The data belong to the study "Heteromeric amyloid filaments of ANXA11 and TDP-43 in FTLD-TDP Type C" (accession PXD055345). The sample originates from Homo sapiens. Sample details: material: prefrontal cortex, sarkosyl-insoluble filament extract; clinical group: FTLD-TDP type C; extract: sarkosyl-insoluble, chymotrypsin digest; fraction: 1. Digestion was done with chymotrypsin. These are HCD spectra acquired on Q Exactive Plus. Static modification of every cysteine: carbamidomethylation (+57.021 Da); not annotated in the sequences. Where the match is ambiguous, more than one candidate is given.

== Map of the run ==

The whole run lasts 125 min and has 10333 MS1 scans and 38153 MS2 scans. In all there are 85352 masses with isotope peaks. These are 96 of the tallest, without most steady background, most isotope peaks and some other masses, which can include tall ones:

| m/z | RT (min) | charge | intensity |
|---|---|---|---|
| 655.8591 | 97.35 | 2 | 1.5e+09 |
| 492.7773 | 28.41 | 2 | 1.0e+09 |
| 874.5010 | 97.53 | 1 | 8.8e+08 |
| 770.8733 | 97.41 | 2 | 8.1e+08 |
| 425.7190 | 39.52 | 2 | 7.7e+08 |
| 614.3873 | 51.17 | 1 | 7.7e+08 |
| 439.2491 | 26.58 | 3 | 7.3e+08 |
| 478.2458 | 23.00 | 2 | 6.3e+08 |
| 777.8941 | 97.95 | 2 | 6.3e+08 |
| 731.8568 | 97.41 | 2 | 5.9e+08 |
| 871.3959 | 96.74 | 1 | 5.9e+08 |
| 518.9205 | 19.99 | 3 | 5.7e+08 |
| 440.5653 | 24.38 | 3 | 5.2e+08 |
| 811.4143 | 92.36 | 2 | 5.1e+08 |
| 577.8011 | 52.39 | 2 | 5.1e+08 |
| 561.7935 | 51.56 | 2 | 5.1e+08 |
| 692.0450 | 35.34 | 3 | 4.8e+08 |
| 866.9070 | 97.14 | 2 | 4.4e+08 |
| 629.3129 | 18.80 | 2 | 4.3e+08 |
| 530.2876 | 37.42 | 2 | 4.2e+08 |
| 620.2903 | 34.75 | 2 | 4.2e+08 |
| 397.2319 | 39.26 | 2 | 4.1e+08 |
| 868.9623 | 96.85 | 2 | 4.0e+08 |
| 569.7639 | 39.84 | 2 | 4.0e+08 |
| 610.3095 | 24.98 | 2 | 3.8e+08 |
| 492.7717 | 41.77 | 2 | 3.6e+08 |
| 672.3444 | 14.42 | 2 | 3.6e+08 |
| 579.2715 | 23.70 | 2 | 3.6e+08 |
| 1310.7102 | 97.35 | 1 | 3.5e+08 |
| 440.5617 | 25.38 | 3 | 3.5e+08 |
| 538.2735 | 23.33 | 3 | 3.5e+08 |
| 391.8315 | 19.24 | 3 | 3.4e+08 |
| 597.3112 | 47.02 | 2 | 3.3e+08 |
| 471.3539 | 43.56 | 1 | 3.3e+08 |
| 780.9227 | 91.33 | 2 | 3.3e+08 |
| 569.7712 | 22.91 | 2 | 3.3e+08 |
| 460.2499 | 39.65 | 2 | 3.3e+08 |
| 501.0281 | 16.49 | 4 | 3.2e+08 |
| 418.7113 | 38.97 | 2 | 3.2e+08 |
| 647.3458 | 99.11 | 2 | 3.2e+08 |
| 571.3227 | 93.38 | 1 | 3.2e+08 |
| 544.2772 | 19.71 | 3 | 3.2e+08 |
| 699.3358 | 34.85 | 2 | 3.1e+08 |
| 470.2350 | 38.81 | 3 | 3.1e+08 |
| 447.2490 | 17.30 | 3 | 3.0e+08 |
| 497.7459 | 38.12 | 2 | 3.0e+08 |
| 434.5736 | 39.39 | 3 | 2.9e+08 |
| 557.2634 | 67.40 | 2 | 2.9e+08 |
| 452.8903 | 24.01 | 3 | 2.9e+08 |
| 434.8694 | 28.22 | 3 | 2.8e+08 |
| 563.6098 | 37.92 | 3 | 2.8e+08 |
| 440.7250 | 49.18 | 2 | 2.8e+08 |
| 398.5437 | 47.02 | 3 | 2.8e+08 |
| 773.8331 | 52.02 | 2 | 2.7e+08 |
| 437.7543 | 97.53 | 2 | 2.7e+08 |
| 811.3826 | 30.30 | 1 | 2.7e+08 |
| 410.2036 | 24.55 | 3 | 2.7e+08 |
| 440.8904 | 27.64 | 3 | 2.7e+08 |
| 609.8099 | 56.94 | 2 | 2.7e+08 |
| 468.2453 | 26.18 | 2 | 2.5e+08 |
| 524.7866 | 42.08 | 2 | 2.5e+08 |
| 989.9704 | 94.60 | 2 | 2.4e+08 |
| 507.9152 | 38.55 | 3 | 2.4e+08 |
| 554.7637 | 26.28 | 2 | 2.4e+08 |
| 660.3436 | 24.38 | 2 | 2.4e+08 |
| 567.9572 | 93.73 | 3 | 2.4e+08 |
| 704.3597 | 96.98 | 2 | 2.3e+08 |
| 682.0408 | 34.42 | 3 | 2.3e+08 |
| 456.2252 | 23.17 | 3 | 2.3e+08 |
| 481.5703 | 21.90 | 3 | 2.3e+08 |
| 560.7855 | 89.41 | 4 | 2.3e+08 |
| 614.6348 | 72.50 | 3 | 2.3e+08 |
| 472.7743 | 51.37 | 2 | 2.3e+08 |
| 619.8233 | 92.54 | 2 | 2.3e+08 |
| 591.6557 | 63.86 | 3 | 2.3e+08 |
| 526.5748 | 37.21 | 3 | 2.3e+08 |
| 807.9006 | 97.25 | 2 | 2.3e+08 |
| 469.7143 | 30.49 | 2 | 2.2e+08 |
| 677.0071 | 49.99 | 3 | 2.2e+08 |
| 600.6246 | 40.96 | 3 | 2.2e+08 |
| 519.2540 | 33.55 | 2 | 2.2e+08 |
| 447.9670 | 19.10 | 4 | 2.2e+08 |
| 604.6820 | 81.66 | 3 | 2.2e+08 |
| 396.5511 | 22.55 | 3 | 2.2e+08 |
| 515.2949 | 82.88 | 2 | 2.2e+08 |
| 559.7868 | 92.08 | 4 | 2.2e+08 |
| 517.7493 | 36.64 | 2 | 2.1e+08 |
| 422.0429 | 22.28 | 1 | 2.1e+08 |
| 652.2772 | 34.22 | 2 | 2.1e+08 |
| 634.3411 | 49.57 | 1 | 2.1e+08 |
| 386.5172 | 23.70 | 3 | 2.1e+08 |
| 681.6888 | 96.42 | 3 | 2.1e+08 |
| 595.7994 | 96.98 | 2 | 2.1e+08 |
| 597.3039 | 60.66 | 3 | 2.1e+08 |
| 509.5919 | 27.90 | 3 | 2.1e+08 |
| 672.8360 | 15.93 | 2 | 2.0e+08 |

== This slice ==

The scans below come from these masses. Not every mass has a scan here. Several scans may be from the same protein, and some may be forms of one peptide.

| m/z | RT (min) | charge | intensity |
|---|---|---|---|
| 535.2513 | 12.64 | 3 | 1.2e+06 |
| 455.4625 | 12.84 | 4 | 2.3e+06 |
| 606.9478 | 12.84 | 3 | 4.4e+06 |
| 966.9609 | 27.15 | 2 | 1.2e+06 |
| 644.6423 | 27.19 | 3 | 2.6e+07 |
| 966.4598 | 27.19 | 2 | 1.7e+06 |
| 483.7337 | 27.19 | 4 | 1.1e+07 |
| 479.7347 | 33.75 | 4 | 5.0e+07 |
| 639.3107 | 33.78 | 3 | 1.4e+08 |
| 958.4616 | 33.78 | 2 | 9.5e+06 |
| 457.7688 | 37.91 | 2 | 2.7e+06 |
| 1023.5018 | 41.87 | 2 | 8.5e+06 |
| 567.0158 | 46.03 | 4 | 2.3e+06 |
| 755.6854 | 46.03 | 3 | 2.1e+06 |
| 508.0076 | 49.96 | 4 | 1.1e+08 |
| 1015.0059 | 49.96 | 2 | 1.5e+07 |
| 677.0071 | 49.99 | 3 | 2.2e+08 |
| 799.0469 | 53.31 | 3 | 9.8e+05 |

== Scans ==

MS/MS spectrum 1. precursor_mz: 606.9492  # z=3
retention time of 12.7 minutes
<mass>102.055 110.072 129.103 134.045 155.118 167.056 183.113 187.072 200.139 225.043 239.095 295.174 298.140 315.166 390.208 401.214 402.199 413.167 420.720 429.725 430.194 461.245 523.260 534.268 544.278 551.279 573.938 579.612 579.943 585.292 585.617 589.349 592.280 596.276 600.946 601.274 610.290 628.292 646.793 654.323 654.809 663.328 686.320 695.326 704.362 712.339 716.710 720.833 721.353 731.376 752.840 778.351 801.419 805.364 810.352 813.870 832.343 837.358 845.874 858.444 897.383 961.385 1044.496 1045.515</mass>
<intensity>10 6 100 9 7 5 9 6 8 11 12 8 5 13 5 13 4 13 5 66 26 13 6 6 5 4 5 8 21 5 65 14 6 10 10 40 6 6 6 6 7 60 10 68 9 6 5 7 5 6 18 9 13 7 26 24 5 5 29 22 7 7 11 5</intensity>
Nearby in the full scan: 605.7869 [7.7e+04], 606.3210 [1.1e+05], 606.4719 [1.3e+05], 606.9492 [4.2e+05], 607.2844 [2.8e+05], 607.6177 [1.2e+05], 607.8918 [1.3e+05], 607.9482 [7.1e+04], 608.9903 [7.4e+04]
Peak labels:
mz,ion
390.208,y3
461.245,y4
589.349,y5
295.174,y5++
704.362,y6
801.419,y7
401.214,y7++
858.444,y8
429.725,y8++
1044.496,y10
596.276,y11++
646.793,y12++
695.326,y13++
752.840,y14++
810.352,y15++
845.874,y16++
200.139,b2
315.166,b3
430.194,b4
628.292,b6
832.343,b8
961.385,b9
420.720,y8-H2O++
663.328,y13-CH4SO++
686.320,y13-H2O++
778.351,y15-CH4SO++
813.870,y16-CH4SO++
837.358,y16-NH3++
183.113,b2-NH3
298.140,b3-NH3
413.167,b4-NH3
610.290,b6-H2O
402.199,a4
585.617,prec-CH4SO+++
600.946,prec-H2O+++
601.274,prec-NH3+++
187.072,int. AD
102.055,immonium E
Sequence: KADDPTM[+15.9949]GEGPDKARSQ
Probability correct: 0.99
Competing matches: n/a
Source protein: Syntaxin-binding protein 1 (STXBP1, P61764)

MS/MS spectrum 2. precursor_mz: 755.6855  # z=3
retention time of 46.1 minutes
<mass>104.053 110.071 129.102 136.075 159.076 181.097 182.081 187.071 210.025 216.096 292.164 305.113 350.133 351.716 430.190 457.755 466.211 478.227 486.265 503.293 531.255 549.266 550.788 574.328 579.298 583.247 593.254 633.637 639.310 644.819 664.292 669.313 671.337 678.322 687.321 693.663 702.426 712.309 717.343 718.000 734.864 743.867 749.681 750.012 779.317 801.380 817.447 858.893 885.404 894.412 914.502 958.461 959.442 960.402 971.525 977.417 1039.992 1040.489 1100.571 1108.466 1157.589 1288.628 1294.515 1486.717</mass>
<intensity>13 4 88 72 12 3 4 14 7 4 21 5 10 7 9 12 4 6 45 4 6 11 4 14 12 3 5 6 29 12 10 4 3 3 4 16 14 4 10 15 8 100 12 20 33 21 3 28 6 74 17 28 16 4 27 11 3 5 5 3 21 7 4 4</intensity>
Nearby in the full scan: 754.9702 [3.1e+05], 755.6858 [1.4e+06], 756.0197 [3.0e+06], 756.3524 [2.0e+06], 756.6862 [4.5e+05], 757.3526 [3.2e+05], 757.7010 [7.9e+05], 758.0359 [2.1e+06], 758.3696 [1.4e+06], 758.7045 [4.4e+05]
Peak labels:
mz,ion
503.293,y4
574.328,y5
702.426,y6
351.716,y6++
817.447,y7
914.502,y8
457.755,y8++
971.525,y9
486.265,y9++
1100.571,y10
550.788,y10++
1157.589,y11
579.298,y11++
1288.628,y12
644.819,y12++
1486.717,y14
743.867,y14++
801.380,y15++
858.893,y16++
894.412,y17++
958.461,y18++
639.310,y18+++
1039.992,y19++
693.663,y19+++
717.343,y20+++
187.071,b2
350.133,b3
478.227,b4
549.266,b5
664.292,b6
779.317,b7
977.417,b9
1108.466,b10
583.247,b11++
1294.515,b12
734.864,y14-H2O++
885.404,y17-H2O++
531.255,b5-H2O
159.076,a2
749.681,prec-H2O+++
750.012,prec-NH3+++
216.096,int. SQ
292.164,int. YK
430.190,int. KADD
104.053,immonium M
136.075,immonium Y
1040.489,y19++ isotope
Sequence: DAYKADDPTMGEGPDKARSQL
Probability correct: 0.99
Competing matches: n/a
Source protein: Syntaxin-binding protein 1 (STXBP1, P61764)

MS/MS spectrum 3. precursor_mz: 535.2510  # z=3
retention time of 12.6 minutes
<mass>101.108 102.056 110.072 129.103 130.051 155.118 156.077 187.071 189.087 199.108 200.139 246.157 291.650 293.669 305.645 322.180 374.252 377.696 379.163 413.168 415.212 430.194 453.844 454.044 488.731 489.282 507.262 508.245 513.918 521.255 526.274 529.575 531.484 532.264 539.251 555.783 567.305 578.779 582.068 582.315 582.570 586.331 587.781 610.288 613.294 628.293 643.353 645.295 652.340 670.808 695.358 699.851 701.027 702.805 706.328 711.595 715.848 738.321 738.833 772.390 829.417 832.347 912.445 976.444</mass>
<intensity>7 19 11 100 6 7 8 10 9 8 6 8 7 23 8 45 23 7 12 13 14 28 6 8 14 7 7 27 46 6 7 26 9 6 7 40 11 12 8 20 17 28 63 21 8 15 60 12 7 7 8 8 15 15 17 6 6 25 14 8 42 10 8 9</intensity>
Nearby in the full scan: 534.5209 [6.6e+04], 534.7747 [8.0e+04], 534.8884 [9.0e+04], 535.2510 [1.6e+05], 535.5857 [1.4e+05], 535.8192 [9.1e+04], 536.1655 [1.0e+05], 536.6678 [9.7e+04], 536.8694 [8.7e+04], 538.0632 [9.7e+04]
Compared with scan 1, the neutral mass is about 215.09 Da lighter. Recurring here: scan 1's b2, b4, b6 and b8. Moved by the same mass, divided by the ion's charge: scan 1's y4 to 246.157 (y2 here), y5 to 374.252 (y3 here), y7 to 586.331 (y5 here), y7++ to 293.669 (y5++ here), y8 to 643.353 (y6 here).
Peak labels:
mz,ion
246.157,y2
374.252,y3
489.282,y4
586.331,y5
293.669,y5++
643.353,y6
322.180,y6++
772.390,y7
829.417,y8
415.212,y8++
976.444,y9
488.731,y9++
539.251,y10++
587.781,y11++
645.295,y12++
702.805,y13++
738.321,y14++
200.139,b2
430.194,b4
628.293,b6
832.347,b8
377.696,y7-H2O++
555.783,y11-CH4SO++
578.779,y11-H2O++
613.294,y12-CH4SO++
670.808,y13-CH4SO++
706.328,y14-CH4SO++
413.168,b4-NH3
610.288,b6-H2O
305.645,b6-H2O++
379.163,b7-H2O++
101.108,a1
513.918,prec-CH4SO+++
529.575,prec-NH3+++
187.071,int. AD
199.108,int. PT
102.056,immonium E
Sequence: KADDPTM[+15.9949]GEGPDKAR
Probability correct: 0.99
Competing matches: n/a
Source protein: Syntaxin-binding protein 1 (STXBP1, P61764)

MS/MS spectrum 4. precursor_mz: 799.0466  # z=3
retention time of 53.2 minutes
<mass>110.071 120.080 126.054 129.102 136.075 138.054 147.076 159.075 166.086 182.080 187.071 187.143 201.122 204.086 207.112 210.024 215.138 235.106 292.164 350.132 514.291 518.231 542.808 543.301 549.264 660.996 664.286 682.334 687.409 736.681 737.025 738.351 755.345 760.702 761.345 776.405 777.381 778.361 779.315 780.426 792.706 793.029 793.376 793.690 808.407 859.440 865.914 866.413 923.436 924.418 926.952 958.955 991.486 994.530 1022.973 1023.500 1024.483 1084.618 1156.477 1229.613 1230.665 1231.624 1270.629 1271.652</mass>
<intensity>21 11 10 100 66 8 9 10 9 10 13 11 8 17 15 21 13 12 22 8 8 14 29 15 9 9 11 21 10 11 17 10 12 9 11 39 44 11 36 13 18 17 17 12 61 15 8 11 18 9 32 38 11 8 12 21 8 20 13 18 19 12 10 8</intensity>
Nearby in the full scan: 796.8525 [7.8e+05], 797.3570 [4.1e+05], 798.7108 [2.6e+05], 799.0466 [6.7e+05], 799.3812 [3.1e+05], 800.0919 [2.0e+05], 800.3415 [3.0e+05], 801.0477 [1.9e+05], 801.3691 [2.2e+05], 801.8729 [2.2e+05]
Peak labels:
mz,ion
687.409,y6
514.291,y9++
1084.618,y10
542.808,y10++
808.407,y15++
865.914,y16++
923.436,y17++
958.955,y18++
682.334,y19+++
187.071,b2
350.132,b3
549.264,b5
664.286,b6
779.315,b7
776.405,y15-CH4SO++
926.952,y18-CH4SO++
159.075,a2
777.381,prec-CH4SO+++
792.706,prec-H2O+++
793.029,prec-NH3+++
136.075,immonium Y
866.413,y16++ isotope
Sequence: DAYKADDPTM[+15.9949]GEGPDKARSQLL picked at isotope +1
Probability correct: 0.90
Competing matches: n/a
Source protein: Syntaxin-binding protein 1 (STXBP1, P61764)

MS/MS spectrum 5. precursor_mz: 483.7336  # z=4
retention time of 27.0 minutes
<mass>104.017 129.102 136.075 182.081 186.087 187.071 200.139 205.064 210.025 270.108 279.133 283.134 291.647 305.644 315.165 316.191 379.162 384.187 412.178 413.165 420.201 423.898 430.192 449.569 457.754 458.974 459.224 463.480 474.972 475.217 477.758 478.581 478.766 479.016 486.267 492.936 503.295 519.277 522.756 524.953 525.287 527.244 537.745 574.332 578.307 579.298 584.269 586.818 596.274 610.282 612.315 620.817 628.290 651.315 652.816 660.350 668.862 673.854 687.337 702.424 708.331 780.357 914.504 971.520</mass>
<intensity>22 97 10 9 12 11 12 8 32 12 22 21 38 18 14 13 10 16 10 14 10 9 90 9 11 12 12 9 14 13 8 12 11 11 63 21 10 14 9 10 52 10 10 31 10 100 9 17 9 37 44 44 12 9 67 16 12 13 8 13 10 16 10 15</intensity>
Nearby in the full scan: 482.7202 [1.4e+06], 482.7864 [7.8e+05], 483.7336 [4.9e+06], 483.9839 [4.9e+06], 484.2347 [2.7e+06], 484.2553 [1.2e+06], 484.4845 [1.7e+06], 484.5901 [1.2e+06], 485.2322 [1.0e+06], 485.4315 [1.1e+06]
Relative to scan 1, the neutral mass is about 113.08 Da heavier. Recurring here: that scan's b2, b3, b4 and b6. Moved by the same mass, divided by the ion's charge: scan 1's y3 to 503.295 (y4 here), y4 to 574.332 (y5 here), y5 to 702.424 (y6 here), y7 to 914.504 (y8 here), y7++ to 457.754 (y8++ here).
Peak labels:
mz,ion
503.295,y4
574.332,y5
702.424,y6
914.504,y8
457.754,y8++
971.520,y9
486.267,y9++
579.298,y11++
652.816,y12++
200.139,b2
315.165,b3
430.192,b4
527.244,b5
628.290,b6
477.758,y9-NH3++
620.817,y12-CH4SO++
412.178,b4-H2O
413.165,b4-NH3
610.282,b6-H2O
305.644,b6-H2O++
379.162,b7-H2O++
187.071,int. AD
205.064,int. M[+15.9949]G
270.108,int. GPD
Sequence: KADDPTM[+15.9949]GEGPDKARSQL
Probability correct: 0.99
Competing matches: n/a
Source protein: Syntaxin-binding protein 1 (STXBP1, P61764)

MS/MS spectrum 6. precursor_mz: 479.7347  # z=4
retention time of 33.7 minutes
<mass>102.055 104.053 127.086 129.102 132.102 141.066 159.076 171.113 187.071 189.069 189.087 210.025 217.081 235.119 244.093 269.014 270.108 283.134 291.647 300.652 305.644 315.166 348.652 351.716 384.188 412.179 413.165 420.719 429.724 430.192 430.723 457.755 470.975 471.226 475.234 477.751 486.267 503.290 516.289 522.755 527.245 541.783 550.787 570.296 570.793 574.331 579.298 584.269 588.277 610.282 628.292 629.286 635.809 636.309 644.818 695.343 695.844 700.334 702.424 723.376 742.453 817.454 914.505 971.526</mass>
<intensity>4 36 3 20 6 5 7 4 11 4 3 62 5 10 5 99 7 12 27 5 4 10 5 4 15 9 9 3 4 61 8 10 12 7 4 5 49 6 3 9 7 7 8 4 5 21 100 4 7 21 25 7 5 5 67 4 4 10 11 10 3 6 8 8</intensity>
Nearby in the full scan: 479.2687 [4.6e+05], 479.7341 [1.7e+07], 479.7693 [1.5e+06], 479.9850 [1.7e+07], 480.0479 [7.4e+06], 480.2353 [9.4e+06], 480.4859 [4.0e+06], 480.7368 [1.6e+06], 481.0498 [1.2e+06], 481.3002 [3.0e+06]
Against scan 5, this peptide measures about 16.00 Da lighter. Shared peaks include that scan's y4, y5, y6, y8, y8++, y9, y9++ and y11++. Shifted by that mass, divided by the ion's charge: that scan's y12++ to 644.818.
Peak labels:
mz,ion
132.102,y1
503.290,y4
574.331,y5
702.424,y6
351.716,y6++
817.454,y7
914.505,y8
457.755,y8++
971.526,y9
486.267,y9++
550.787,y10++
579.298,y11++
644.818,y12++
695.343,y13++
315.166,b3
430.192,b4
527.245,b5
628.292,b6
477.751,y9-NH3++
541.783,y10-H2O++
570.296,y11-H2O++
635.809,y12-H2O++
636.309,y12-NH3++
412.179,b4-H2O
413.165,b4-NH3
610.282,b6-H2O
305.644,b6-H2O++
475.234,prec-H2O++++
159.076,int. AD-CO
187.071,int. AD
189.069,int. MG
244.093,int. GEG
270.108,int. GPD
102.055,immonium E
104.053,immonium M
570.793,y11-H2O++ isotope
695.844,y13++ isotope
Sequence: KADDPTMGEGPDKARSQL
Probability correct: 0.99
Competing matches: n/a
Source protein: Syntaxin-binding protein 1 (STXBP1, P61764)

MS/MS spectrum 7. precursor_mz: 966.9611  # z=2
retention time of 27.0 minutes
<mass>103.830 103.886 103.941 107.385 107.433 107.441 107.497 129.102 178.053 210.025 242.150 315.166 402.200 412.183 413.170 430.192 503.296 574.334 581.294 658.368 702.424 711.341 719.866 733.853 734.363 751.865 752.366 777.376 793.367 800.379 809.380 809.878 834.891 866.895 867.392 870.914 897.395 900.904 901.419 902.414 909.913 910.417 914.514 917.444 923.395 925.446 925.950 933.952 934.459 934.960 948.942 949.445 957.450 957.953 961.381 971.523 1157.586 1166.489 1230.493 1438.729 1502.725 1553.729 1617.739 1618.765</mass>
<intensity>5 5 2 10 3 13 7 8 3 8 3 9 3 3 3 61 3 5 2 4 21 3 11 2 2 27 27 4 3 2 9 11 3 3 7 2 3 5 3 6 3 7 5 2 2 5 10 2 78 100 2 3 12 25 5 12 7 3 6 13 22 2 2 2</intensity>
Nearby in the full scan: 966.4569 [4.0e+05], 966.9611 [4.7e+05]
Peak labels:
mz,ion
503.296,y4
574.334,y5
702.424,y6
914.514,y8
971.523,y9
1157.586,y11
1502.725,y14
751.865,y14++
1617.739,y15
809.380,y15++
866.895,y16++
902.414,y17++
315.166,b3
430.192,b4
961.381,b9
1230.493,b12
793.367,b15++
900.904,b17++
242.150,y2-H2O
1438.729,y14-CH4SO
719.866,y14-CH4SO++
777.376,y15-CH4SO++
800.379,y15-H2O++
834.891,y16-CH4SO++
412.183,b4-H2O
413.170,b4-NH3
897.395,b9-CH4SO
1166.489,b12-CH4SO
402.200,a4
934.459,prec-CH4SO++
957.450,prec-H2O++
957.953,prec-NH3++
752.366,y14++ isotope
809.878,y15++ isotope
867.392,y16++ isotope
934.960,prec-CH4SO++ isotope
Sequence: KADDPTM[+15.9949]GEGPDKARSQL picked at isotope +1
Probability correct: 0.99
Competing matches: n/a
Source protein: Syntaxin-binding protein 1 (STXBP1, P61764)

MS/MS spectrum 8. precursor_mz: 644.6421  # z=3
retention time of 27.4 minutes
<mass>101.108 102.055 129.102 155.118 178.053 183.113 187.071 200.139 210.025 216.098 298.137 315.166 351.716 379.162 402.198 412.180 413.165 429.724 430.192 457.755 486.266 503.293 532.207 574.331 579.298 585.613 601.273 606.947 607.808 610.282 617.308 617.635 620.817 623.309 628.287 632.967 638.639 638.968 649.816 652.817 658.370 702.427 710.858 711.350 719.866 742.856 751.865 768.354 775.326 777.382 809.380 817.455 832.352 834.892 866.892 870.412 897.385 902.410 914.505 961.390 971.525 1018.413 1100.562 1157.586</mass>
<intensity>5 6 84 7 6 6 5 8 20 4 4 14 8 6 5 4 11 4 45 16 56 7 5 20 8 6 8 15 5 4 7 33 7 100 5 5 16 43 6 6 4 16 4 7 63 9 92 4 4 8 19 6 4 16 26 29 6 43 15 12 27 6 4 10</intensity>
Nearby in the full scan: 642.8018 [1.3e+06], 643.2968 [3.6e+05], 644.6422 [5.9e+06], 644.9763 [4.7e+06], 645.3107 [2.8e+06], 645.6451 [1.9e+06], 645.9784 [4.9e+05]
Same neutral mass as scan 5, in a different charge state and at about the same time. Shared peaks include that scan's y5, y6, y8, y8++, y9, y9++, y11++ and y12++.
Peak labels:
mz,ion
503.293,y4
574.331,y5
702.427,y6
351.716,y6++
817.455,y7
914.505,y8
457.755,y8++
971.525,y9
486.266,y9++
1100.562,y10
1157.586,y11
579.298,y11++
652.817,y12++
751.865,y14++
809.380,y15++
866.892,y16++
902.410,y17++
200.139,b2
315.166,b3
430.192,b4
628.287,b6
775.326,b7
832.352,b8
961.390,b9
1018.413,b10
620.817,y12-CH4SO++
719.866,y14-CH4SO++
742.856,y14-H2O++
777.382,y15-CH4SO++
834.892,y16-CH4SO++
870.412,y17-CH4SO++
183.113,b2-NH3
298.137,b3-NH3
412.180,b4-H2O
413.165,b4-NH3
610.282,b6-H2O
379.162,b7-H2O++
768.354,b8-CH4SO
101.108,a1
402.198,a4
623.309,prec-CH4SO+++
638.639,prec-H2O+++
638.968,prec-NH3+++
187.071,int. AD
216.098,int. SQ
532.207,int. PTM[+15.9949]GE
102.055,immonium E
Sequence: KADDPTM[+15.9949]GEGPDKARSQL
Probability correct: 0.99
Competing matches: n/a
Source protein: Syntaxin-binding protein 1 (STXBP1, P61764)

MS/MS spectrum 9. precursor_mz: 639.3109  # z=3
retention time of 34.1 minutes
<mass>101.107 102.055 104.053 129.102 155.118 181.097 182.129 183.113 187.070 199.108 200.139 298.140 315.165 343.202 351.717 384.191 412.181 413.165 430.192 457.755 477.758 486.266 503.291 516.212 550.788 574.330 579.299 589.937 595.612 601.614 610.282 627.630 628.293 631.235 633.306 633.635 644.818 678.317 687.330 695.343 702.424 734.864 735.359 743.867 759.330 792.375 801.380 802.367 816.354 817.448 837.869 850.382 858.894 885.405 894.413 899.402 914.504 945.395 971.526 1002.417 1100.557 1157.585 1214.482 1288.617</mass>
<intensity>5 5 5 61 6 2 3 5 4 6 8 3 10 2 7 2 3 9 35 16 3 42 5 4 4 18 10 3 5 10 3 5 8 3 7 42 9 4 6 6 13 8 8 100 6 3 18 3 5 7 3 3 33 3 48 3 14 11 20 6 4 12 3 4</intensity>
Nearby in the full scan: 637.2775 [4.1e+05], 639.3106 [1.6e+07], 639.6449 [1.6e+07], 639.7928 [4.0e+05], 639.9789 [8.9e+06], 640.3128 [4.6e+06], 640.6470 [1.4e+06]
The same neutral mass as scan 6, at another charge and at about the same time. Shared peaks include scan 6's y8, y8++, y9, y9++, y10++, y11++, y12++ and y13++.
Peak labels:
mz,ion
503.291,y4
574.330,y5
702.424,y6
351.717,y6++
817.448,y7
914.504,y8
457.755,y8++
971.526,y9
486.266,y9++
1100.557,y10
550.788,y10++
1157.585,y11
579.299,y11++
1288.617,y12
644.818,y12++
695.343,y13++
743.867,y14++
801.380,y15++
858.894,y16++
894.413,y17++
200.139,b2
315.165,b3
430.192,b4
628.293,b6
759.330,b7
816.354,b8
945.395,b9
1002.417,b10
343.202,y6-NH3++
477.758,y9-NH3++
734.864,y14-H2O++
735.359,y14-NH3++
792.375,y15-H2O++
850.382,y16-NH3++
885.405,y17-H2O++
182.129,b2-H2O
183.113,b2-NH3
298.140,b3-NH3
412.181,b4-H2O
413.165,b4-NH3
610.282,b6-H2O
101.107,a1
633.306,prec-H2O+++
633.635,prec-NH3+++
181.097,int. PT-H2O
187.070,int. AD
199.108,int. PT
516.212,int. PTMGE
102.055,immonium E
104.053,immonium M
Sequence: KADDPTMGEGPDKARSQL
Probability correct: 0.99
Competing matches: n/a
Source protein: Syntaxin-binding protein 1 (STXBP1, P61764)

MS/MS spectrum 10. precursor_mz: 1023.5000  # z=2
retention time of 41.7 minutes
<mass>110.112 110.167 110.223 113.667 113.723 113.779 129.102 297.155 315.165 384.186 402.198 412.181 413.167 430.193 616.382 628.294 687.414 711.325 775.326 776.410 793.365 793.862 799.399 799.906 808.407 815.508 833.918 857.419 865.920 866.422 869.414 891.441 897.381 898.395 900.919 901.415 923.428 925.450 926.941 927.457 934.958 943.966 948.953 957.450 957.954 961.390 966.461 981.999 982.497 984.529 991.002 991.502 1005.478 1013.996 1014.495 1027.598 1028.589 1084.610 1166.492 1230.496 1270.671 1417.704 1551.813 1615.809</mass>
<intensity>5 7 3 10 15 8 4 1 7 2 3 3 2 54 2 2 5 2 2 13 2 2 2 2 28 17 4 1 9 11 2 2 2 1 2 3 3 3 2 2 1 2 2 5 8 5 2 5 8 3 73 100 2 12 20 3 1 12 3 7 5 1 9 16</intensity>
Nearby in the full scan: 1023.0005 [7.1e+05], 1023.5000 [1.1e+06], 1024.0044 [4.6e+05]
Peak labels:
mz,ion
616.382,y5
687.414,y6
815.508,y7
1027.598,y9
1084.610,y10
1270.671,y12
1417.704,y13
1615.809,y15
808.407,y15++
865.920,y16++
923.428,y17++
315.165,b3
430.193,b4
628.294,b6
775.326,b7
961.390,b9
1230.496,b12
793.365,b15++
900.919,b17++
957.450,b18++
1551.813,y15-CH4SO
776.410,y15-CH4SO++
799.399,y15-H2O++
833.918,y16-CH4SO++
891.441,y17-CH4SO++
297.155,b3-H2O
412.181,b4-H2O
413.167,b4-NH3
711.325,b7-CH4SO
1166.492,b12-CH4SO
402.198,a4
991.002,prec-CH4SO++
1013.996,prec-H2O++
1014.495,prec-NH3++
793.862,b15++ isotope
799.906,y15-H2O++ isotope
866.422,y16++ isotope
901.415,b17++ isotope
957.954,b18++ isotope
991.502,prec-CH4SO++ isotope
Sequence: KADDPTM[+15.9949]GEGPDKARSQLL picked at isotope +1
Probability correct: 0.99
Competing matches: n/a
Source protein: Syntaxin-binding protein 1 (STXBP1, P61764)

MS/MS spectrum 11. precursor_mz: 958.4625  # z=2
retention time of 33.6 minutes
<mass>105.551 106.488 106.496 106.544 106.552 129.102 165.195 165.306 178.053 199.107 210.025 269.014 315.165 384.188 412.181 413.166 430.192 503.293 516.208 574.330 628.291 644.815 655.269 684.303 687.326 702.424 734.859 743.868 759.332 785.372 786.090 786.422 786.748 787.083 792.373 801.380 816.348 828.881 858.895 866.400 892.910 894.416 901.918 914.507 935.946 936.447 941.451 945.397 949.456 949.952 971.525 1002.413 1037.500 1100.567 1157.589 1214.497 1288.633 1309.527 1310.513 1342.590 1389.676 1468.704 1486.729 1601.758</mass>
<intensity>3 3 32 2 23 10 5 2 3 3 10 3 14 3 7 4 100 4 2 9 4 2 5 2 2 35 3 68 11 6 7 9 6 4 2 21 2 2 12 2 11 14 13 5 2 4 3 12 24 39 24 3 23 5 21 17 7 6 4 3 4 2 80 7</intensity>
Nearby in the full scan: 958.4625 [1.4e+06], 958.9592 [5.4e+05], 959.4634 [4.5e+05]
The same neutral mass as scan 9, at another charge and at about the same time. Shared peaks include scan 9's y10, y11, y12, y12++, y14++, y15++, y16++ and y17++.
Peak labels:
mz,ion
503.293,y4
574.330,y5
702.424,y6
914.507,y8
971.525,y9
1100.567,y10
1157.589,y11
1288.633,y12
644.815,y12++
1389.676,y13
1486.729,y14
743.868,y14++
1601.758,y15
801.380,y15++
858.895,y16++
894.416,y17++
315.165,b3
430.192,b4
628.291,b6
759.332,b7
816.348,b8
945.397,b9
1002.413,b10
1214.497,b12
1342.590,b13
785.372,b15++
828.881,b16++
892.910,b17++
734.859,y14-H2O++
792.373,y15-H2O++
412.181,b4-H2O
413.166,b4-NH3
949.456,prec-H2O++
949.952,prec-NH3++
199.107,int. PT
516.208,int. PTMGE
Sequence: KADDPTMGEGPDKARSQL
Probability correct: 0.99
Competing matches: n/a
Source protein: Syntaxin-binding protein 1 (STXBP1, P61764)

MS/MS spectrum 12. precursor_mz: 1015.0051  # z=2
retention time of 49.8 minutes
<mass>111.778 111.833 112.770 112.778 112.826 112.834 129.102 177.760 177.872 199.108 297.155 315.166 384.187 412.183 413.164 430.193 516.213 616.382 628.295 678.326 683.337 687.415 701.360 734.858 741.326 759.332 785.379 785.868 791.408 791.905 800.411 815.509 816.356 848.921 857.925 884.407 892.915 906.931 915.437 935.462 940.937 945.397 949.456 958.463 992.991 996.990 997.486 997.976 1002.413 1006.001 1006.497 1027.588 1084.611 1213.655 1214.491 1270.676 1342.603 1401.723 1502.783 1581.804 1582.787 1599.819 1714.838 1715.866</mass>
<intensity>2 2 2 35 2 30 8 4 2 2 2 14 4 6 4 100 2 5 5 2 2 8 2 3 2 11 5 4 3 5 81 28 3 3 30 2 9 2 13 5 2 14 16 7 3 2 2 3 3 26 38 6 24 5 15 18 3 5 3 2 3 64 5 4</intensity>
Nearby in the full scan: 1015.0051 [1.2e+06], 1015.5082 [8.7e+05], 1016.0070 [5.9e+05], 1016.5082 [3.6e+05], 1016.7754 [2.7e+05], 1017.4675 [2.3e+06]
Compared with scan 9, the neutral mass is about 113.08 Da heavier. The peaks in common include scan 9's b3, b4, b6, b7, b8, b9 and b10. Shifted by that mass: that scan's y4 to 616.382 (y5 here), y5 to 687.415 (y6 here), y6 to 815.509 (y7 here), y8 to 1027.588 (y9 here), y9 to 1084.611 (y10 here).
Peak labels:
mz,ion
616.382,y5
687.415,y6
815.509,y7
1027.588,y9
1084.611,y10
1213.655,y11
1270.676,y12
1401.723,y13
701.360,y13++
1599.819,y15
800.411,y15++
1714.838,y16
857.925,y16++
915.437,y17++
315.166,b3
430.193,b4
628.295,b6
759.332,b7
816.356,b8
945.397,b9
1002.413,b10
1214.491,b12
1342.603,b13
892.915,b17++
949.456,b18++
1581.804,y15-H2O
1582.787,y15-NH3
791.408,y15-H2O++
791.905,y15-NH3++
848.921,y16-H2O++
906.931,y17-NH3++
297.155,b3-H2O
412.183,b4-H2O
413.164,b4-NH3
741.326,b7-H2O
884.407,b17-NH3++
940.937,b18-NH3++
1006.001,prec-H2O++
1006.497,prec-NH3++
199.108,int. PT
516.213,int. PTMGE
Sequence: KADDPTMGEGPDKARSQLL
Probability correct: 0.99
Competing matches: n/a
Source protein: Syntaxin-binding protein 1 (STXBP1, P61764)

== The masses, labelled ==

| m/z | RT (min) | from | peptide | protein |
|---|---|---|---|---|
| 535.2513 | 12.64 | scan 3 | KADDPTM[+15.9949]GEGPDKAR | STXBP1 |
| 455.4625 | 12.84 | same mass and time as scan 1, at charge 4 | KADDPTM[+15.9949]GEGPDKARSQ | STXBP1 |
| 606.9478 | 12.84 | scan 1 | KADDPTM[+15.9949]GEGPDKARSQ | STXBP1 |
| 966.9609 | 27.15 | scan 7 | KADDPTM[+15.9949]GEGPDKARSQL picked at isotope +1 | STXBP1 |
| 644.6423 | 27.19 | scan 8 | KADDPTM[+15.9949]GEGPDKARSQL | STXBP1 |
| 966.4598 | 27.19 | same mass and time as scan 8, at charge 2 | KADDPTM[+15.9949]GEGPDKARSQL | STXBP1 |
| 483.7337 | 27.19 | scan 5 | KADDPTM[+15.9949]GEGPDKARSQL | STXBP1 |
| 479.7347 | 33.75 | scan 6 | KADDPTMGEGPDKARSQL | STXBP1 |
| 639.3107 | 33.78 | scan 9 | KADDPTMGEGPDKARSQL | STXBP1 |
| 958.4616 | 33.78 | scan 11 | KADDPTMGEGPDKARSQL | STXBP1 |
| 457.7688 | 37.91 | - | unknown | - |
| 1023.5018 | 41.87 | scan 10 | KADDPTM[+15.9949]GEGPDKARSQLL picked at isotope +1 | STXBP1 |
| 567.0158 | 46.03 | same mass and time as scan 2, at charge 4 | DAYKADDPTMGEGPDKARSQL | STXBP1 |
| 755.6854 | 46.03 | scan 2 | DAYKADDPTMGEGPDKARSQL | STXBP1 |
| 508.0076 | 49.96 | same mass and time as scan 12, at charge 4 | KADDPTMGEGPDKARSQLL | STXBP1 |
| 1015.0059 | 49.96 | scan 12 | KADDPTMGEGPDKARSQLL | STXBP1 |
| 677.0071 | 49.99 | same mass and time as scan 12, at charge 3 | KADDPTMGEGPDKARSQLL | STXBP1 |
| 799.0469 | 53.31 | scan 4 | DAYKADDPTM[+15.9949]GEGPDKARSQLL picked at isotope +1 | STXBP1 |

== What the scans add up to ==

- Scans 1, 2, 3, 4, 5, 6, 7, 8, 9, 10, 11 and 12: 6 peptides of Syntaxin-binding protein 1 (STXBP1, P61764). These scans cover residues 210-231 of its 594 residues.